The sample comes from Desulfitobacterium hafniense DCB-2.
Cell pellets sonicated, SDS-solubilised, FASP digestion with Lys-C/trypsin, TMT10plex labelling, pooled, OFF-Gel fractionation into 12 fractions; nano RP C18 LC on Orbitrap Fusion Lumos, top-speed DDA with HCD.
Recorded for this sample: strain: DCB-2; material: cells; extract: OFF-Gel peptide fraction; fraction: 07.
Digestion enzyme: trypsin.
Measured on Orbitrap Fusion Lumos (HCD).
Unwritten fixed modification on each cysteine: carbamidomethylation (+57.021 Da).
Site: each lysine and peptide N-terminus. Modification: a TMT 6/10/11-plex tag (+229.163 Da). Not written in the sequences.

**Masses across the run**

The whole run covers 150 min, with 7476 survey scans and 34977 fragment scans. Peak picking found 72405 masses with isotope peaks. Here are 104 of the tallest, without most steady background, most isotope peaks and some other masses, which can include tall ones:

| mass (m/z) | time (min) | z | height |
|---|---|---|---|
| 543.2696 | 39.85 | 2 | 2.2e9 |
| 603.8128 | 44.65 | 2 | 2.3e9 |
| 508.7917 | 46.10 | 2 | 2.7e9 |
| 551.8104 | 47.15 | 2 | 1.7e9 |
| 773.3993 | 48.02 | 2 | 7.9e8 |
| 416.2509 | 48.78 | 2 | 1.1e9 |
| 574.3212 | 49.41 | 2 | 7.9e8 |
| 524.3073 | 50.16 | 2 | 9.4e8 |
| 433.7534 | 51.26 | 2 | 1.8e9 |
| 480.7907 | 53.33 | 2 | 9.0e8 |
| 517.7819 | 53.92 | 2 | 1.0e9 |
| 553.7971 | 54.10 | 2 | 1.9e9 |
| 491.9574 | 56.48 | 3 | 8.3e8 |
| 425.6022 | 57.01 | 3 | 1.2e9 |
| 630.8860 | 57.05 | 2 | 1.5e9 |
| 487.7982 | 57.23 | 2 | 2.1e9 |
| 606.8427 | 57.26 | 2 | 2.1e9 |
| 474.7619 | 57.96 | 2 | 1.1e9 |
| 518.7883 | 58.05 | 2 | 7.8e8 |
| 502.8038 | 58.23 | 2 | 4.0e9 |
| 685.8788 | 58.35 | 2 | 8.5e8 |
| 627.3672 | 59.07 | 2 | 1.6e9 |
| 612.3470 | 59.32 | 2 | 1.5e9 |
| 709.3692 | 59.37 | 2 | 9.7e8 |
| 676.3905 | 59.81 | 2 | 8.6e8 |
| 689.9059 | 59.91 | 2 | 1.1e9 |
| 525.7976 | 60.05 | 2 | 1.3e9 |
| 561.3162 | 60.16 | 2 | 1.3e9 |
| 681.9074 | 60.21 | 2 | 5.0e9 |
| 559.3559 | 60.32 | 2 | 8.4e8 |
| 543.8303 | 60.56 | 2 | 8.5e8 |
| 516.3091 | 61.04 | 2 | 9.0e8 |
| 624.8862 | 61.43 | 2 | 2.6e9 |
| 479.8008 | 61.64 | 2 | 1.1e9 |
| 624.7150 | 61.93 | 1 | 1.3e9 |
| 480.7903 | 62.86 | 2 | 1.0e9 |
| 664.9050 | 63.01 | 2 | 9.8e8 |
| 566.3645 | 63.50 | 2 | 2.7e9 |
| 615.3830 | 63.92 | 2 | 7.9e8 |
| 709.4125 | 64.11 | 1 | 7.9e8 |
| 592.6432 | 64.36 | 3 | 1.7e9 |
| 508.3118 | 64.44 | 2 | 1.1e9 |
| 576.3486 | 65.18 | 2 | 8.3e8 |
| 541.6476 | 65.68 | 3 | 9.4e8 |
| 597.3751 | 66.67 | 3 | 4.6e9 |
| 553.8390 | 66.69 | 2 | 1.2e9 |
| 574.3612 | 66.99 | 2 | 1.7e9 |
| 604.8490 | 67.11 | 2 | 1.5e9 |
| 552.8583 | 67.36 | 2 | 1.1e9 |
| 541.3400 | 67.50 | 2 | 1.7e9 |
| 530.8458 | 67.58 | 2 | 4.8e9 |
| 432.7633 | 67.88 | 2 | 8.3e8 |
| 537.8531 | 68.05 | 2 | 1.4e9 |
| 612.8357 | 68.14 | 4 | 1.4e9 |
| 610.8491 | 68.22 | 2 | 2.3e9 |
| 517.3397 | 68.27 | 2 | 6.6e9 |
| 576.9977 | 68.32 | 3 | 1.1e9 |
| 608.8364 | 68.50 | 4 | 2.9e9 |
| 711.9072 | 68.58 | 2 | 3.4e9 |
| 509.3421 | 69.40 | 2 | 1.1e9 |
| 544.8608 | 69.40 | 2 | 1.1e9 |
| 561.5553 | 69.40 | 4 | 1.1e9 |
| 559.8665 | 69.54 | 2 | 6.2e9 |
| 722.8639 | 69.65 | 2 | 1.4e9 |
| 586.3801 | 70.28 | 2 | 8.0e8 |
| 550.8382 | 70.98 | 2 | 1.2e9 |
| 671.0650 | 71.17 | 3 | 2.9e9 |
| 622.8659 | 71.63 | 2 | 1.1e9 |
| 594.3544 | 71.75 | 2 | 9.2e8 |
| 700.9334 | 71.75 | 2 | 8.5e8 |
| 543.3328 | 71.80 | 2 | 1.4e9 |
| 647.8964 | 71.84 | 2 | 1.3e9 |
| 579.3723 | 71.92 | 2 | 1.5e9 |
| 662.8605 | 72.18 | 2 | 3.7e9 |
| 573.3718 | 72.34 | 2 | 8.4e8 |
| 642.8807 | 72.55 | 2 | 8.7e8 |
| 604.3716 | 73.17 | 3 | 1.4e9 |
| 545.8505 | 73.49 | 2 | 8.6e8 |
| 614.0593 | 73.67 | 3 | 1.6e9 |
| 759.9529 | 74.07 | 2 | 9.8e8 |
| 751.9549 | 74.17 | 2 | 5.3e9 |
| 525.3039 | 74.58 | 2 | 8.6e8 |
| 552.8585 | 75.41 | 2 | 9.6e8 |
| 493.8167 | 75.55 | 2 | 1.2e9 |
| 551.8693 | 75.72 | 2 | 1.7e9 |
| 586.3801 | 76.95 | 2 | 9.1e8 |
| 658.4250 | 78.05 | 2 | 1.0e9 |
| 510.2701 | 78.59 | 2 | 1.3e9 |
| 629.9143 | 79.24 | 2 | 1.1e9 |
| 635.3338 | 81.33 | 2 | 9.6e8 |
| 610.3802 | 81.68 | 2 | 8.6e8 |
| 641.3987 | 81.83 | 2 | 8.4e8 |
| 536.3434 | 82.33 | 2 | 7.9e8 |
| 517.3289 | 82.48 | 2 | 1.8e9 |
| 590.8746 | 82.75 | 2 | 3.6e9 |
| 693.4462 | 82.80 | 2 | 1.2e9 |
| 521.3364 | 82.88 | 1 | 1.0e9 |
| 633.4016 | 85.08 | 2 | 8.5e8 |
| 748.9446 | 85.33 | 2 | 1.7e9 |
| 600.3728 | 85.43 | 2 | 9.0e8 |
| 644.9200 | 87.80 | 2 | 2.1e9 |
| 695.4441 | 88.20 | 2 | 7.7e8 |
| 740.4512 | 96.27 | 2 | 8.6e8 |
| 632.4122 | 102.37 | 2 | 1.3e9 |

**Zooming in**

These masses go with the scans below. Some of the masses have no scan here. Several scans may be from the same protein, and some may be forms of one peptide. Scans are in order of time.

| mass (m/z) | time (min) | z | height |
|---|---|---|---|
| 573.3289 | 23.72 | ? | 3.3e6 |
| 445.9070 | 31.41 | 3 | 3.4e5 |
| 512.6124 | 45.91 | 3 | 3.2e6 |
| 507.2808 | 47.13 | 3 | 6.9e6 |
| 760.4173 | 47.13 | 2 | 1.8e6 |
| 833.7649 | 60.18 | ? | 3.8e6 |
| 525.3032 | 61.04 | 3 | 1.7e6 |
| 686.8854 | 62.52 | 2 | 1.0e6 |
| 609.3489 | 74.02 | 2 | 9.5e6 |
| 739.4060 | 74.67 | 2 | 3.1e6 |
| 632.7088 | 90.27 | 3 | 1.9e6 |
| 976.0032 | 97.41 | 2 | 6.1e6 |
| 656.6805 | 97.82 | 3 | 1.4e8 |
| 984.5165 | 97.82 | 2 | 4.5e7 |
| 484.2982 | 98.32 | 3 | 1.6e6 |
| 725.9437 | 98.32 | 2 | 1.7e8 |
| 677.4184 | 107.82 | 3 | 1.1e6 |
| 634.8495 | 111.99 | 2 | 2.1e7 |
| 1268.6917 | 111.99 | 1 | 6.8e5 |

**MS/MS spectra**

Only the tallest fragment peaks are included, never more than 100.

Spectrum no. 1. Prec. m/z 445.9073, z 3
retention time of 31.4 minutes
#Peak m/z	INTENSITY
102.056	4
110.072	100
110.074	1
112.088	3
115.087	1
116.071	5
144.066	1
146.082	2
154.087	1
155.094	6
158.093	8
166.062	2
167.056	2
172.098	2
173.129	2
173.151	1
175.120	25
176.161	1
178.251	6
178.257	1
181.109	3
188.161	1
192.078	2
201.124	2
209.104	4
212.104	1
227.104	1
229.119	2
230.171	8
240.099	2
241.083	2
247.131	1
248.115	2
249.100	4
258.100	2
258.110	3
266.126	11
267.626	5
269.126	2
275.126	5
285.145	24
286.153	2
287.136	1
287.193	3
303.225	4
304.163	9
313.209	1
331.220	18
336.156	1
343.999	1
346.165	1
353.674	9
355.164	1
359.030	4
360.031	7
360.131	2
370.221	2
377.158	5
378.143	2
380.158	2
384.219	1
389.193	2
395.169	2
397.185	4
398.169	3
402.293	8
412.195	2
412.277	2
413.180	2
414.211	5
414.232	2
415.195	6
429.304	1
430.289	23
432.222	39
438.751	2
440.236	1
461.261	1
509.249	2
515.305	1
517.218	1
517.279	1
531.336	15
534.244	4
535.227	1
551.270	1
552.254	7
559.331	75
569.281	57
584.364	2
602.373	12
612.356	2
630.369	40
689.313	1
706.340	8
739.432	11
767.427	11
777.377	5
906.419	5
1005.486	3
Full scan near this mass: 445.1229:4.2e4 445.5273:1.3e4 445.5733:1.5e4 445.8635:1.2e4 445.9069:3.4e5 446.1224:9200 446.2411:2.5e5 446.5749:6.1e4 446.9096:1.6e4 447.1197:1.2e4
Fragment matches:
Imm-E	102.056
Imm-H	110.072
Imm-R-17	112.088
y1-17	158.093
y1	175.120
internal-AH-28	181.109
internal-VE-28	201.124
internal-AH	209.104
internal-VE	229.119
whole tag	230.171
internal-QE-18	240.099
internal-HH-28	247.131
internal-QE	258.110
internal-HQ	266.126
internal-HH	275.126
y4(2+)	285.145
y2-18	286.153
y2-17	287.136
a1	303.225
y2	304.163
b1	331.220
internal-AHH	346.165
y5(2+)	353.674
internal-HQE-18	377.158
b5(2+)	384.219
y6(2+)	389.193
internal-HQE	395.169
a2	402.293
b2-18	412.277
y3-18	414.211
y3-17	415.195
b2	430.289
y3	432.222
a3	531.336
y4-18	551.270
y4-17	552.254
b3	559.331
y4	569.281
a4	602.373
b4-18	612.356
b4	630.369
y5-17	689.313
y5	706.340
a5	739.432
b5	767.427
y6	777.377
y7	906.419
y8	1005.486
Peptide: TVEAHHQER - 0.99
Source protein: Rubrerythrin (Dhaf_0382, B8G1S6)

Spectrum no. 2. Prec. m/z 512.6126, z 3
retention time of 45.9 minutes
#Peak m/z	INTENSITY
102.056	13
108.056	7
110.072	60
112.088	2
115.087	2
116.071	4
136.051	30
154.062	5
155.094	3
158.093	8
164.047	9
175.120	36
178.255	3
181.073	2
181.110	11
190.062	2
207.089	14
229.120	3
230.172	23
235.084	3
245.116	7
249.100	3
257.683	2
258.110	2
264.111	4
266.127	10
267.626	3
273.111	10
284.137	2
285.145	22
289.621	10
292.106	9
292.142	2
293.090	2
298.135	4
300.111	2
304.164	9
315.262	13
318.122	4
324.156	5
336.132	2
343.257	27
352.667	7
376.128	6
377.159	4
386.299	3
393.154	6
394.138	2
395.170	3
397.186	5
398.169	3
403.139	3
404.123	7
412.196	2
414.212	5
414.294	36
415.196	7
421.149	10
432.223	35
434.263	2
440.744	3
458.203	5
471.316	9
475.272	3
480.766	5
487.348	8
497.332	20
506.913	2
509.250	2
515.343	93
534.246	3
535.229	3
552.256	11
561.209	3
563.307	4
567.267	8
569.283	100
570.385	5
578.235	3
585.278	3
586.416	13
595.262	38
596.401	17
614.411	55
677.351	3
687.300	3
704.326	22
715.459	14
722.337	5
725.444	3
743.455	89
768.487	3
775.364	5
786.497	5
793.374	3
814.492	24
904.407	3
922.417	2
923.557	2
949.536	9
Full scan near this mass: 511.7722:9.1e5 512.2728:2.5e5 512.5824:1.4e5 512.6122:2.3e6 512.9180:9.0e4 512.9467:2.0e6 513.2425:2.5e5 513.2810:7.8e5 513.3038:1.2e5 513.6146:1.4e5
Relative to scan 1, this peptide measures about 200.12 Da heavier. Shared peaks include scan 1's y1, y2, y3, y4 and y4(2+).
Fragment matches:
Imm-E	102.056
Imm-H	110.072
Imm-R-17	112.088
y1-17	158.093
y1	175.120
internal-VE	229.120
whole tag	230.172
internal-QE	258.110
internal-HQ	266.127
y4(2+)	285.145
y2	304.164
a1	315.262
b1	343.257
y5-18(2+)	352.667
internal-HQE-18	377.159
a2	386.299
internal-HQE	395.170
y3-18	414.212
b2	414.294
y3-17	415.196
y3	432.223
b7-18(2+)	475.272
a3	487.348
b3-18	497.332
b3	515.343
y4-17	552.256
y4	569.283
a4	586.416
b4-18	596.401
b4	614.411
y5-18	704.326
a5	715.459
y5	722.337
b5-18	725.444
b5	743.455
y6-18	775.364
a6	786.497
y6	793.374
b6	814.492
y7-18	904.407
y7	922.417
b7-18	949.536
Peptide: IATVEAH(ox)HQER - 0.90
Source protein: Rubrerythrin (Dhaf_0382, B8G1S6)

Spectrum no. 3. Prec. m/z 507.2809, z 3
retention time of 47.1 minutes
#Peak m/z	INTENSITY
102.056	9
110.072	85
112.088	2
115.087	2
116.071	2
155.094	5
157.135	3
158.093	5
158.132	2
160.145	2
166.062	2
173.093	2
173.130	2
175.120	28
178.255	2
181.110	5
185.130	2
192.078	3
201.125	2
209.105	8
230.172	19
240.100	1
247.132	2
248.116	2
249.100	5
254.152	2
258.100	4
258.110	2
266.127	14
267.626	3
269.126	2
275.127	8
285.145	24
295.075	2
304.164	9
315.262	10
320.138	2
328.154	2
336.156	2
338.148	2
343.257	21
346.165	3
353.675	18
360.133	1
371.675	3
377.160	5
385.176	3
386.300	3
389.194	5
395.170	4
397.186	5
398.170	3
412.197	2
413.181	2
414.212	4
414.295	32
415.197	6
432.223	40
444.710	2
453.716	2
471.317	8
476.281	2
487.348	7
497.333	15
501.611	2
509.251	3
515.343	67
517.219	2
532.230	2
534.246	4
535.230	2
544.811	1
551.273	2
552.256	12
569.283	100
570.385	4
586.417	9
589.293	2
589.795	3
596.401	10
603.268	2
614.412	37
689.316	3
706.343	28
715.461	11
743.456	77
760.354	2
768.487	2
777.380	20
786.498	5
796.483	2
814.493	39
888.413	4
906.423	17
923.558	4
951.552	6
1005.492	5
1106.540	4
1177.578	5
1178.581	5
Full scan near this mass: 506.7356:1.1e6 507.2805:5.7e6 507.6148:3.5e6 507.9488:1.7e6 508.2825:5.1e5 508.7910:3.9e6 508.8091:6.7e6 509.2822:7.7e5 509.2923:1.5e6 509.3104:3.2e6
Against scan 2, the neutral mass is about 16.00 Da lighter. Shared peaks include scan 2's b4, b5, b6, y1, y2, y3, y4 and y4(2+). Shifted by that mass: that scan's y5 to 706.343, y6 to 777.380, y7 to 906.423.
Fragment matches:
Imm-E	102.056
Imm-H	110.072
Imm-R-17	112.088
y1-17	158.093
internal-AT	173.093
internal-TV-28	173.130
y1	175.120
internal-AH-28	181.110
internal-TV	201.125
internal-AH	209.105
whole tag	230.172
internal-QE-18	240.100
internal-HH-28	247.132
internal-QE	258.110
internal-HQ	266.127
internal-HH	275.127
y4(2+)	285.145
y2	304.164
a1	315.262
internal-EAH-18	320.138
internal-EAH	338.148
b1	343.257
internal-AHH	346.165
y5(2+)	353.675
internal-HQE-18	377.160
a2	386.300
y6(2+)	389.194
internal-HQE	395.170
y3-18	414.212
b2	414.295
y3-17	415.197
y3	432.223
y7-18(2+)	444.710
y7(2+)	453.716
b7(2+)	476.281
a3	487.348
b3-18	497.333
precursor-17(3+)	501.611
b3	515.343
internal-HHQE	532.230
b8(2+)	544.811
y4-18	551.273
y4-17	552.256
y4	569.283
a4	586.417
y10(2+)	589.293
y10(2+) M+1	589.795
b4-18	596.401
b4	614.412
y5-17	689.316
y5	706.343
a5	715.461
b5	743.456
y6-17	760.354
y6	777.380
a6	786.498
b6-18	796.483
b6	814.493
y7-18	888.413
y7	906.423
a7	923.558
b7	951.552
y8	1005.492
y9	1106.540
y10	1177.578
y10 M+1	1178.581
Peptide: IATVEAHHQER - 0.99
Source protein: Rubrerythrin (Dhaf_0382, B8G1S6)

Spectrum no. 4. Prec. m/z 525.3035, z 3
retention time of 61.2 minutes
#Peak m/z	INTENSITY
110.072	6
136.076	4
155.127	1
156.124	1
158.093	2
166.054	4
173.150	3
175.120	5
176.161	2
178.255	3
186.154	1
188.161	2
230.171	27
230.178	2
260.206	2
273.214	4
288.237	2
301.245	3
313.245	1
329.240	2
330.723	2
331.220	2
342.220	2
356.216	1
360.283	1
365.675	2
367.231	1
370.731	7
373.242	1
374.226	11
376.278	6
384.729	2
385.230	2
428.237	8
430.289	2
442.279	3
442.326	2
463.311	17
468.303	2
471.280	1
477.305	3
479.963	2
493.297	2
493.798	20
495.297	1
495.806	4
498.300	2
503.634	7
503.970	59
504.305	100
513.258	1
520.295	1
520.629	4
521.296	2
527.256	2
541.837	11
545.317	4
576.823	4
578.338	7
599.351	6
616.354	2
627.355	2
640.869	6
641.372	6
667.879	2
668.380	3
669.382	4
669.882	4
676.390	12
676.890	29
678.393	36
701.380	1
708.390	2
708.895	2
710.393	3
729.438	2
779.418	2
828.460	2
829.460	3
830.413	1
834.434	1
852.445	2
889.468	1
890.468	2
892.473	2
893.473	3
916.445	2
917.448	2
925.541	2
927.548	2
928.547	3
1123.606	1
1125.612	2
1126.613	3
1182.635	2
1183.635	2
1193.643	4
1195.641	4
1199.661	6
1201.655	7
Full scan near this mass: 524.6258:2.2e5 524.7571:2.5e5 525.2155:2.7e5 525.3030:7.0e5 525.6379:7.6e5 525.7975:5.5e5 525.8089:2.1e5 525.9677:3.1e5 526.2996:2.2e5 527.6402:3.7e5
Fragment matches:
whole tag	230.171
y1	376.278
b2-64	428.237
y2	463.311
y4(2+)	468.303
precursor-64(3+)	503.970
precursor-64(3+) M+1	504.305
y5(2+)	541.837
y3	578.338
y6(2+)	599.351
Peptide: M(ox)DFKDSK - 0.90
Source protein: Rubrerythrin (Dhaf_0382, B8G1S6)

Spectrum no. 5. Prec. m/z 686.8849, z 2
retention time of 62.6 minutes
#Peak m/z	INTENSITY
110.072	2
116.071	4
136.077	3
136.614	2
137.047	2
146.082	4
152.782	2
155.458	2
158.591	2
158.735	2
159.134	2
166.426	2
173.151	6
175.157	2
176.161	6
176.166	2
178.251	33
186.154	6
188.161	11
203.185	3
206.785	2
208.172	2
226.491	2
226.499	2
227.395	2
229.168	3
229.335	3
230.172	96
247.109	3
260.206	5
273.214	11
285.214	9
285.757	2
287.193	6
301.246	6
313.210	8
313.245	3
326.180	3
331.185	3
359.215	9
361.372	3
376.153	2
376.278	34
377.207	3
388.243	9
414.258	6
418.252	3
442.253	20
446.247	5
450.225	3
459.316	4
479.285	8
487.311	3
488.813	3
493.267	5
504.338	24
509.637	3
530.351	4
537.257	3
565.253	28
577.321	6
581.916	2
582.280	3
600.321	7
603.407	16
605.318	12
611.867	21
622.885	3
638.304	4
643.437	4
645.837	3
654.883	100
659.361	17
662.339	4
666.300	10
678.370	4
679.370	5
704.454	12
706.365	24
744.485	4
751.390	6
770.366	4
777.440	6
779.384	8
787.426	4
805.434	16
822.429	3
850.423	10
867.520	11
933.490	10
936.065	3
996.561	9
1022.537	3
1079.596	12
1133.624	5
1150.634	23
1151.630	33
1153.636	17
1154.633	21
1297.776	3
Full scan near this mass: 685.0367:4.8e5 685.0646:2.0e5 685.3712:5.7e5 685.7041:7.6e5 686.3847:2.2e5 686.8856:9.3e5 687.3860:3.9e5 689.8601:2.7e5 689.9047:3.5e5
Fragment matches:
Imm-Y	136.077
whole tag	230.172
y1	376.278
b1	377.207
b2-64	442.253
y2-17	487.311
y2	504.338
y3	603.407
b3-64	605.318
precursor-64(2+)	654.883
precursor-17(2+)	678.370
y4	704.454
b4-64	706.365
b4	770.366
b5-64	805.434
y5	867.520
b6-64	933.490
y6	996.561
Peptide: M(ox)EYTVQK - 0.90
Source protein: Transcriptional regulator, MerR family (Dhaf_1083, B8FZR9)

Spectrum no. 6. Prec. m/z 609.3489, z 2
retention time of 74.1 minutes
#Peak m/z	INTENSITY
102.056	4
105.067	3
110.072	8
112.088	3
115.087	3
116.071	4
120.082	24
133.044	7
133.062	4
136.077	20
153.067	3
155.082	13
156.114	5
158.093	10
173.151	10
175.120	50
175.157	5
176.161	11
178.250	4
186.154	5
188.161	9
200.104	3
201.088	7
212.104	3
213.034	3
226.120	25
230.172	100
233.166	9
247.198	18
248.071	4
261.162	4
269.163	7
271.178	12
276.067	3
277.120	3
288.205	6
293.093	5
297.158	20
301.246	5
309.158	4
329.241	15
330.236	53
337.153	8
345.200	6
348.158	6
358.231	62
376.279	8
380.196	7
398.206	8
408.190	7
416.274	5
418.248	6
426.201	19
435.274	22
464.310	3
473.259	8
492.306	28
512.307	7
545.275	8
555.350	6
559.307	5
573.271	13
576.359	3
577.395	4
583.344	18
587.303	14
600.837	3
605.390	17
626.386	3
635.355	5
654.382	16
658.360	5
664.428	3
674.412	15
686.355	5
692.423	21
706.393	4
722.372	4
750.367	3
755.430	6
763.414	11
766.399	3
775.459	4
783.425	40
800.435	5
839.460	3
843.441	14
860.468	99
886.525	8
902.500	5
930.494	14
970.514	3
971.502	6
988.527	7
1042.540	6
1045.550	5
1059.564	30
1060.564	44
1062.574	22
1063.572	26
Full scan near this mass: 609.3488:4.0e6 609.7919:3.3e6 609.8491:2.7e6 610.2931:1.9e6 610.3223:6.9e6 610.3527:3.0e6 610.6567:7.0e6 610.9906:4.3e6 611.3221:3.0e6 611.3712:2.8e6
Fragment matches:
Imm-E	102.056
Imm-R-17	112.088
Imm-F	120.082
y1-17	158.093
y1	175.120
internal-GAA	200.104
internal-PGA	226.120
whole tag	230.172
y2-17	271.178
y2	288.205
internal-PGAA	297.158
a1	330.236
internal-AEF	348.158
b1	358.231
y3-17	418.248
internal-PGAAE	426.201
y3	435.274
b3	512.307
a4	555.350
internal-PGAAEF	573.271
b4	583.344
precursor-17(2+)	600.837
a5	626.386
y5	635.355
b5	654.382
y6	706.393
a6	755.430
y7	763.414
b6-17	766.399
b6	783.425
y8-17	843.441
y8	860.468
a7	902.500
b7	930.494
Peptide: QPGAAEFLR - 0.99
Source protein: Transcriptional regulator, MerR family (Dhaf_1083, B8FZR9)

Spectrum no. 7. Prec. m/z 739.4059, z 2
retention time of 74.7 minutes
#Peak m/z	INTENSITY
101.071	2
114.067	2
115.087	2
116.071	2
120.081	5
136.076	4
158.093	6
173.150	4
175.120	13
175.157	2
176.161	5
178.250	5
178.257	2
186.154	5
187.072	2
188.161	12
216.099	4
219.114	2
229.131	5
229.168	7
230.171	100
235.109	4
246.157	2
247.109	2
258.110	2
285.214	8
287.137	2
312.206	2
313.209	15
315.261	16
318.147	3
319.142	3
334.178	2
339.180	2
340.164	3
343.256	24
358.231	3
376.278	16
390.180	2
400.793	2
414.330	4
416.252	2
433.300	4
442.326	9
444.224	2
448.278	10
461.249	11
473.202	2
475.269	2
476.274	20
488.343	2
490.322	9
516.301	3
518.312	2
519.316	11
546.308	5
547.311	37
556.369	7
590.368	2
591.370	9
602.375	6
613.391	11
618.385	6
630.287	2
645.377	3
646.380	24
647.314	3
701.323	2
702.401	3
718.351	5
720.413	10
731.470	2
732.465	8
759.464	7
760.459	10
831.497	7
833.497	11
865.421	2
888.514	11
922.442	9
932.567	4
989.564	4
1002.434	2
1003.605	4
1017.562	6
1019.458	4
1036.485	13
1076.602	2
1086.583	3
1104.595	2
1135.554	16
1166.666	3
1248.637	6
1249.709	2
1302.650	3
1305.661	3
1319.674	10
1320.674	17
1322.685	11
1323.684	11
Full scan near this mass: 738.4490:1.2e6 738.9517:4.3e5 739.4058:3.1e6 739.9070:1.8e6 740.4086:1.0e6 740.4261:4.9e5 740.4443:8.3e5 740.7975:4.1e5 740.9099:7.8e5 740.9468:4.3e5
Fragment matches:
Imm-Q	101.071
Imm-F	120.081
y1-17	158.093
y1	175.120
y2-17	229.131
whole tag	230.171
y2	246.157
internal-AGE	258.110
internal-SQA	287.137
a1	315.261
internal-NGF	319.142
b1	343.256
internal-NGFA	390.180
a2	414.330
b2	442.326
y4-17	444.224
y4	461.249
b3	556.369
b4	613.391
y6-17	630.287
y6	647.314
y7-17	701.323
y7	718.351
a5	732.465
b5	760.459
b6	831.497
y8	865.421
b7	888.514
y9	922.442
a8	989.564
b8	1017.562
y10-17	1019.458
y10	1036.485
a9	1076.602
b9-18	1086.583
b9	1104.595
y11	1135.554
Peptide: LVNGFAGESQAR - 0.99
Source protein: Rubrerythrin (Dhaf_0382, B8G1S6)

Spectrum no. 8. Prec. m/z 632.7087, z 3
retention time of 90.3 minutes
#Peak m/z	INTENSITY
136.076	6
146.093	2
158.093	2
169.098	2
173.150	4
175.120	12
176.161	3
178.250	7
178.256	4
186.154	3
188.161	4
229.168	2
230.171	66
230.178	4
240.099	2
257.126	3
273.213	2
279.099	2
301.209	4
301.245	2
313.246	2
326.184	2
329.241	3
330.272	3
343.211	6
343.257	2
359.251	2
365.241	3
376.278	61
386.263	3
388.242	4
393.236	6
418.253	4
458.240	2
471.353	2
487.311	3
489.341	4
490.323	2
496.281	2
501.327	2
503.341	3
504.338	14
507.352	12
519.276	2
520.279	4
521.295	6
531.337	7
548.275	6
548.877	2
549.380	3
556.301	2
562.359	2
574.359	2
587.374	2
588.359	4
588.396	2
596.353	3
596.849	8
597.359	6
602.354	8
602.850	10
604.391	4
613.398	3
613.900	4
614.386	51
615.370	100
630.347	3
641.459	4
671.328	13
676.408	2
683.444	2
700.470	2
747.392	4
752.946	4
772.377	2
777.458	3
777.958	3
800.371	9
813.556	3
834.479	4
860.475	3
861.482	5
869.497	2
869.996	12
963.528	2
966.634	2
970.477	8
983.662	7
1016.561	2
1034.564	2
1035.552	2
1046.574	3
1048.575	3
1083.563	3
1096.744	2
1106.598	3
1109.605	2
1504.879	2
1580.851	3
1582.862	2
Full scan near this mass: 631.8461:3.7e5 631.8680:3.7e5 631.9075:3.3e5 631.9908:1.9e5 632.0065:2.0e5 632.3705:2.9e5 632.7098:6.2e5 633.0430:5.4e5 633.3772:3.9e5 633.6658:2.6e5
Fragment matches:
Imm-Y	136.076
y1-17	158.093
y1	175.120
whole tag	230.171
y3-17	326.184
y3	343.211
a1	365.241
b1	393.236
y8(2+)	548.877
y8(2+) M+1	549.380
b2	556.301
y9-18(2+)	604.391
y9(2+)	613.398
y9(2+) M+1	613.900
b3	671.328
y4-17	683.444
y4	700.470
a4	772.377
b9(2+)	777.458
b9(2+) M+1	777.958
b4	800.371
y5	813.556
y7-17	966.634
b6	970.477
y7	983.662
b7	1083.563
y8	1096.744
Peptide: YYDEIGILKPAR - 0.99
Source protein: Transcriptional regulator, MerR family (Dhaf_1083, B8FZR9)

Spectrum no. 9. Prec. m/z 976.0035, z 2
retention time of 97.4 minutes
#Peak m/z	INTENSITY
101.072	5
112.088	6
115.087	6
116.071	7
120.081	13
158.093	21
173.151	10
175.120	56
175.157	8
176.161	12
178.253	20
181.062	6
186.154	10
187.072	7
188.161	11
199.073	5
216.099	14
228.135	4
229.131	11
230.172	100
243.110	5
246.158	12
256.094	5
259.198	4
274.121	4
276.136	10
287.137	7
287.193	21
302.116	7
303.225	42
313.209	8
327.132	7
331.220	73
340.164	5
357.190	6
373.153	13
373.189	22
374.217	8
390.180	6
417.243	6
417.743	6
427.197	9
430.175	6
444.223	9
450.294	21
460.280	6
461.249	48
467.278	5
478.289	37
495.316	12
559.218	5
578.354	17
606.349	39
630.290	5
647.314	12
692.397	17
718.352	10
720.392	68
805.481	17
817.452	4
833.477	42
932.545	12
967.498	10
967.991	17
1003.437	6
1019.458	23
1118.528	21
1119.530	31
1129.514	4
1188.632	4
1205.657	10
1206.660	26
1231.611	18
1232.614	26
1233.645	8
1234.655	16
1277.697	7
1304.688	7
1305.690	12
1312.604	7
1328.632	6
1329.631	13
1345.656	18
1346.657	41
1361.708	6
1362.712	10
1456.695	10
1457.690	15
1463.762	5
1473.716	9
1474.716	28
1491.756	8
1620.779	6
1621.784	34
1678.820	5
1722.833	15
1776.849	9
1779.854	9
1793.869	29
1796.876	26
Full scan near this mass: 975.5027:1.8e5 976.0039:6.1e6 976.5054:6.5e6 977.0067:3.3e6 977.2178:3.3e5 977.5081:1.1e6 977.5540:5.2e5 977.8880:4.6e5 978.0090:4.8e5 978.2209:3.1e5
Compared with scan 7, this peptide measures about 473.20 Da heavier. Shared peaks include that scan's y1, y2, y4, y6 and y7. Moved by the same mass: that scan's b5 to 1233.645 (b9 here), b6 to 1304.688 (b10 here), b7 to 1361.708 (b11 here).
Fragment matches:
Imm-Q	101.072
Imm-R-17	112.088
Imm-F	120.081
y1-17	158.093
y1	175.120
internal-GE	187.072
internal-SQ	216.099
internal-NL	228.135
y2-17	229.131
whole tag	230.172
internal-QN	243.110
y2	246.158
internal-FQ	276.136
internal-SQA	287.137
internal-N(-nh3)GF	302.116
a1	303.225
b1	331.220
y3-17	357.190
internal-N(-nh3)GFA	373.153
y3	374.217
internal-FQN	390.180
y4-17	444.223
a2	450.294
b2-18	460.280
y4	461.249
b2	478.289
a3	578.354
b3	606.349
y6-17	630.290
y6	647.314
a4	692.397
y7	718.352
b4	720.392
a5	805.481
b5	833.477
b6	932.545
precursor-17(2+)	967.498
precursor-17(2+) M+1	967.991
y10	1019.458
y11	1118.528
a9	1205.657
y12	1231.611
y12 M+1	1232.614
b9	1233.645
b10	1304.688
y13-17	1328.632
y13	1345.656
b11	1361.708
y14-17	1456.695
y14-17 M+1	1457.690
y14	1473.716
y15	1620.779
Peptide: TFQNLVN(-nh3)GFAGESQAR - 0.70; something unlisted - 0.30
Source protein: Rubrerythrin (Dhaf_0382, B8G1S6), if the peptide is right

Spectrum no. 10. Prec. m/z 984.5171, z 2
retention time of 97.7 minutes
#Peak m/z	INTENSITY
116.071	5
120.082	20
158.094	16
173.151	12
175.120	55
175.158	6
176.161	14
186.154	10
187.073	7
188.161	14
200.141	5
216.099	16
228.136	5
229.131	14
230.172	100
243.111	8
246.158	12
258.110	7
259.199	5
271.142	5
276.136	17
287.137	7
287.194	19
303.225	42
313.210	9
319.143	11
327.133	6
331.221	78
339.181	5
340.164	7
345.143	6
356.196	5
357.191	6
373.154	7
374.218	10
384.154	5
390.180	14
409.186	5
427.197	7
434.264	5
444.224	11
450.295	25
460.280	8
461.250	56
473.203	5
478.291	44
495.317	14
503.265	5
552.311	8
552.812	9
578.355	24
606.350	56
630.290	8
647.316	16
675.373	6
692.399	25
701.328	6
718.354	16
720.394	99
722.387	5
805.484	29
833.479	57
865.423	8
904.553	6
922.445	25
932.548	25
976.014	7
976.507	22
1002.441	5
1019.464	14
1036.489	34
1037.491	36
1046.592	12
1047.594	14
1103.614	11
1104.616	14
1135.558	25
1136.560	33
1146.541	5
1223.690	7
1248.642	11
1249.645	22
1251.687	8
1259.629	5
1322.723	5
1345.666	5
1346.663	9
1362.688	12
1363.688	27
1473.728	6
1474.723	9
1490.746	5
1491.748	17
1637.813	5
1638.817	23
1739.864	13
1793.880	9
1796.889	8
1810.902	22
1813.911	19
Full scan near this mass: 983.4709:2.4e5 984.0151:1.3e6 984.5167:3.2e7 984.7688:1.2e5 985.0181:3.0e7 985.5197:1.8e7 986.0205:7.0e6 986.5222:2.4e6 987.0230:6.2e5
Compared with scan 7, the neutral mass is about 490.22 Da heavier. Shared peaks include that scan's y2, y4, y6, y7, y8, y9, y10 and y11. Shifted by that mass: scan 7's b1 to 833.479 (b5 here), b2 to 932.548 (b6 here), b3 to 1046.592 (b7 here), b4 to 1103.614 (b8 here).
Fragment matches:
Imm-F	120.082
y1-17	158.094
y1	175.120
internal-GE	187.073
internal-NL-28	200.141
internal-SQ	216.099
internal-NL	228.136
y2-17	229.131
whole tag	230.172
internal-QN	243.111
y2	246.158
internal-AGE	258.110
internal-VNG	271.142
internal-FQ	276.136
internal-SQA	287.137
a1	303.225
internal-NGF	319.143
internal-ESQ-18	327.133
b1	331.221
internal-ESQ	345.143
internal-QNL	356.196
y3-17	357.191
y3	374.218
internal-FQN	390.180
y4-17	444.224
a2	450.295
b2-18	460.280
y4	461.250
b2	478.291
internal-FQNL	503.265
a3	578.355
b3	606.350
y6-17	630.290
y6	647.316
a4	692.399
y7-17	701.328
y7	718.354
b4	720.394
a5	805.484
b5	833.479
y8	865.423
a6	904.553
y9	922.445
b6	932.548
precursor-17(2+)	976.014
y10-17	1019.464
y10	1036.489
y10 M+1	1037.491
b7	1046.592
b7 M+1	1047.594
b8	1103.614
b8 M+1	1104.616
y11	1135.558
y11 M+1	1136.560
y12	1248.642
y13-17	1345.666
y13	1362.688
y14-17	1473.728
y14-17 M+1	1474.723
y14	1490.746
y15	1637.813
Peptide: TFQNLVNGFAGESQAR - 0.99
Source protein: Rubrerythrin (Dhaf_0382, B8G1S6)

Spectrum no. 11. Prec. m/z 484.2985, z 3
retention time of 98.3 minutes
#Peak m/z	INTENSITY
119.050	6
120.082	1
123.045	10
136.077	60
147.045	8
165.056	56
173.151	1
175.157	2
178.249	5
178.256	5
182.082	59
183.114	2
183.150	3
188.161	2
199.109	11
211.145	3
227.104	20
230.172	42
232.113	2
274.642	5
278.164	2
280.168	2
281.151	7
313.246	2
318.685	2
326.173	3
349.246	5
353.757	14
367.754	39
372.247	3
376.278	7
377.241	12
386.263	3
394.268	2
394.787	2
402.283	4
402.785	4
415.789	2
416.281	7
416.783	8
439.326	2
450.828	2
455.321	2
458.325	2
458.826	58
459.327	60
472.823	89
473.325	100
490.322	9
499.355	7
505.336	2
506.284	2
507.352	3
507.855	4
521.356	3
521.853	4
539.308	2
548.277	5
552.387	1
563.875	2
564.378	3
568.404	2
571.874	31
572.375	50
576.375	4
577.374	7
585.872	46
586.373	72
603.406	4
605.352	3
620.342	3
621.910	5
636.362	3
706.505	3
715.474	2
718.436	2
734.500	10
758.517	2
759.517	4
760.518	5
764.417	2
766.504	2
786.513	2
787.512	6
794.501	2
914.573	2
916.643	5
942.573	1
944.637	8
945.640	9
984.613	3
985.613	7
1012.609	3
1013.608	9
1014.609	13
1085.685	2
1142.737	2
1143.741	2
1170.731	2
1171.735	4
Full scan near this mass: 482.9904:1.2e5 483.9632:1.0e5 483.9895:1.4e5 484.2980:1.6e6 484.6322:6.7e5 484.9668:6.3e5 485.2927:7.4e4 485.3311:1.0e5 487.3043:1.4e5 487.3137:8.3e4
Fragment matches:
Imm-F	120.082
Imm-Y	136.077
y1	182.082
whole tag	230.172
y2	281.151
internal-PEV	326.173
a1	349.246
b2(2+)	367.754
b1	377.241
b3(2+)	416.281
b3(2+) M+1	416.783
b4(2+)	472.823
b4(2+) M+1	473.325
b5(2+)	521.356
internal-KPL	568.404
b6(2+)	585.872
a2	706.505
b2	734.500
a4	916.643
b4	944.637
b4 M+1	945.640
a6	1142.737
a6 M+1	1143.741
b6	1170.731
Peptide: FKPLPEVY - 0.99
Source protein: Rubrerythrin (Dhaf_0382, B8G1S6)

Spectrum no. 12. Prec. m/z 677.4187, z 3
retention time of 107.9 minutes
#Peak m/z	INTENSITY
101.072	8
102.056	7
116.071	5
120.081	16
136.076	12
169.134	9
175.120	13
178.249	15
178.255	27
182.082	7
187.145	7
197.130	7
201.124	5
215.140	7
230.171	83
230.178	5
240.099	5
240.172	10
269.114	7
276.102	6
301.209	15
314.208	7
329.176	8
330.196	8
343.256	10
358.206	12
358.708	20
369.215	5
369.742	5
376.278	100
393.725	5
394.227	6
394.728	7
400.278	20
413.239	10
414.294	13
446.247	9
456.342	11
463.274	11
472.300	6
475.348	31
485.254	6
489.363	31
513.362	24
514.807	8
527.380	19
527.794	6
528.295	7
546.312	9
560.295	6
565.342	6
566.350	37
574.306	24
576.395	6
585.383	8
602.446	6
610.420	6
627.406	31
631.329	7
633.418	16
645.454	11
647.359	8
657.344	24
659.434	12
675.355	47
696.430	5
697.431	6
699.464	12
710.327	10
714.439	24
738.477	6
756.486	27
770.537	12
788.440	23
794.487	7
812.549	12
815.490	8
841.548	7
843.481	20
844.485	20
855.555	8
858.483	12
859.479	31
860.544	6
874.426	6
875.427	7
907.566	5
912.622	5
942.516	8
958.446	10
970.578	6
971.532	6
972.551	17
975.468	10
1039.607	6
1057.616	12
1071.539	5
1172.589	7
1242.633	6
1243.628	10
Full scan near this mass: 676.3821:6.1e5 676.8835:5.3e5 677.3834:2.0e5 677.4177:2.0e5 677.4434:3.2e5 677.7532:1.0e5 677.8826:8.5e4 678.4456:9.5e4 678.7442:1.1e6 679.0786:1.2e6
Fragment matches:
Imm-Q	101.072
whole tag	230.171
b1	343.256
y1	376.278
b2	456.342
y2	475.348
b3	527.380
b4-18	610.420
y4	645.454
b5-18	738.477
b5	756.486
b6	855.555
y6	860.544
b7	970.578
b8-18	1039.607
b8	1057.616
Peptide: IIATQVDSLTNGIVK - 0.99
Source protein: Abortive phage infection protein C-terminal domain-containing protein (Dhaf_2826, B8FXD1)

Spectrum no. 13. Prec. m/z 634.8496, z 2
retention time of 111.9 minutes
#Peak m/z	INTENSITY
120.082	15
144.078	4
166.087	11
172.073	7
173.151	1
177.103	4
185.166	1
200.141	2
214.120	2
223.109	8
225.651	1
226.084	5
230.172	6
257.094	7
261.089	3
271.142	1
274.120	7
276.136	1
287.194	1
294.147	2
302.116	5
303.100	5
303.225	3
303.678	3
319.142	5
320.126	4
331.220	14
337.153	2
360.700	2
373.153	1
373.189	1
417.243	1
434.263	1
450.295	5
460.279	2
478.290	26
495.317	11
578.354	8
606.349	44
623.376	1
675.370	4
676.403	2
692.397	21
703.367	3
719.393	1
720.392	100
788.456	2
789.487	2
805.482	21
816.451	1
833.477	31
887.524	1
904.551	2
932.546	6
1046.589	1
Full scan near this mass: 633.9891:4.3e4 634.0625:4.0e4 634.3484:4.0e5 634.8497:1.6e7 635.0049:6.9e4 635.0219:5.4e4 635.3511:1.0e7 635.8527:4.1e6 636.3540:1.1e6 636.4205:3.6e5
Relative to scan 10, this peptide measures about 699.34 Da lighter. Recurring here: that scan's b1, b2, b3, b4, b5, b6 and b7. Moved by the same mass: that scan's y8 to 166.087 (y1 here), y9 to 223.109 (y2 here), y10 to 337.153 (y3 here).
Fragment matches:
Imm-F	120.082
internal-NG-28	144.078
y1	166.087
internal-NG	172.073
internal-VN	214.120
y2	223.109
whole tag	230.172
internal-VNG	271.142
internal-FQ	276.136
a1	303.225
y3-18	319.142
y3-17	320.126
b1	331.220
y3	337.153
a2	450.295
b2-18	460.279
b2	478.290
a3	578.354
b3	606.349
a4	692.397
b4-17	703.367
b4	720.392
a5	805.482
b5-17	816.451
b5	833.477
a6	904.551
b6	932.546
b7	1046.589
Peptide: TFQNLVNGF - 0.99
Source protein: Rubrerythrin (Dhaf_0382, B8G1S6)

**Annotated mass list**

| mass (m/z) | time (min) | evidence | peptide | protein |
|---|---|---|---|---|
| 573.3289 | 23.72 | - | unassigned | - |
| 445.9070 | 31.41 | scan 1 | TVEAHHQER | Rubrerythrin (B8G1S6) |
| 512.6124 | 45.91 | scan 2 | IATVEAH(ox)HQER | Rubrerythrin (B8G1S6) |
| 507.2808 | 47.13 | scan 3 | IATVEAHHQER | Rubrerythrin (B8G1S6) |
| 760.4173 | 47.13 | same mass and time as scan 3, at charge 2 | IATVEAHHQER | Rubrerythrin (B8G1S6) |
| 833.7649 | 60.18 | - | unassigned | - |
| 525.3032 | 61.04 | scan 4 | M(ox)DFKDSK | Rubrerythrin (B8G1S6) |
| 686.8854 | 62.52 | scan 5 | M(ox)EYTVQK | Transcriptional regulator, MerR family (B8FZR9) |
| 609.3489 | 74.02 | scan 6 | QPGAAEFLR | Transcriptional regulator, MerR family (B8FZR9) |
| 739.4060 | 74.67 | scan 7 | LVNGFAGESQAR | Rubrerythrin (B8G1S6) |
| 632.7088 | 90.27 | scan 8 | YYDEIGILKPAR | Transcriptional regulator, MerR family (B8FZR9) |
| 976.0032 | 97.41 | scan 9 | TFQNLVN(-nh3)GFAGESQAR (uncertain) | Rubrerythrin (B8G1S6), if the peptide is right |
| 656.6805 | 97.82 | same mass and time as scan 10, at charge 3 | TFQNLVNGFAGESQAR | Rubrerythrin (B8G1S6) |
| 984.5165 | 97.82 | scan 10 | TFQNLVNGFAGESQAR | Rubrerythrin (B8G1S6) |
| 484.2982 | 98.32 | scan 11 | FKPLPEVY | Rubrerythrin (B8G1S6) |
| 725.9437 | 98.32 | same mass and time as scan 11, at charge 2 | FKPLPEVY | Rubrerythrin (B8G1S6) |
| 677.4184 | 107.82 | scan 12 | IIATQVDSLTNGIVK | Abortive phage infection protein C-terminal domain-containing protein (B8FXD1) |
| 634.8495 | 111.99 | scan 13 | TFQNLVNGF | Rubrerythrin (B8G1S6) |
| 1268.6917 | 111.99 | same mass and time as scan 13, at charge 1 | TFQNLVNGF | Rubrerythrin (B8G1S6) |

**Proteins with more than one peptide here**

- Scans 1, 2, 3, 4, 7, 10, 11 and 13: 7 peptides of Rubrerythrin (Dhaf_0382, B8G1S6). These scans cover residues 1-23, 127-137 and 187-194 of its 194 residues. Scan 9 may belong here too.
- Scans 5, 6 and 8: 3 peptides of Transcriptional regulator, MerR family (Dhaf_1083, B8FZR9). These scans cover residues 1-7, 21-32 and 235-243 of its 254 residues.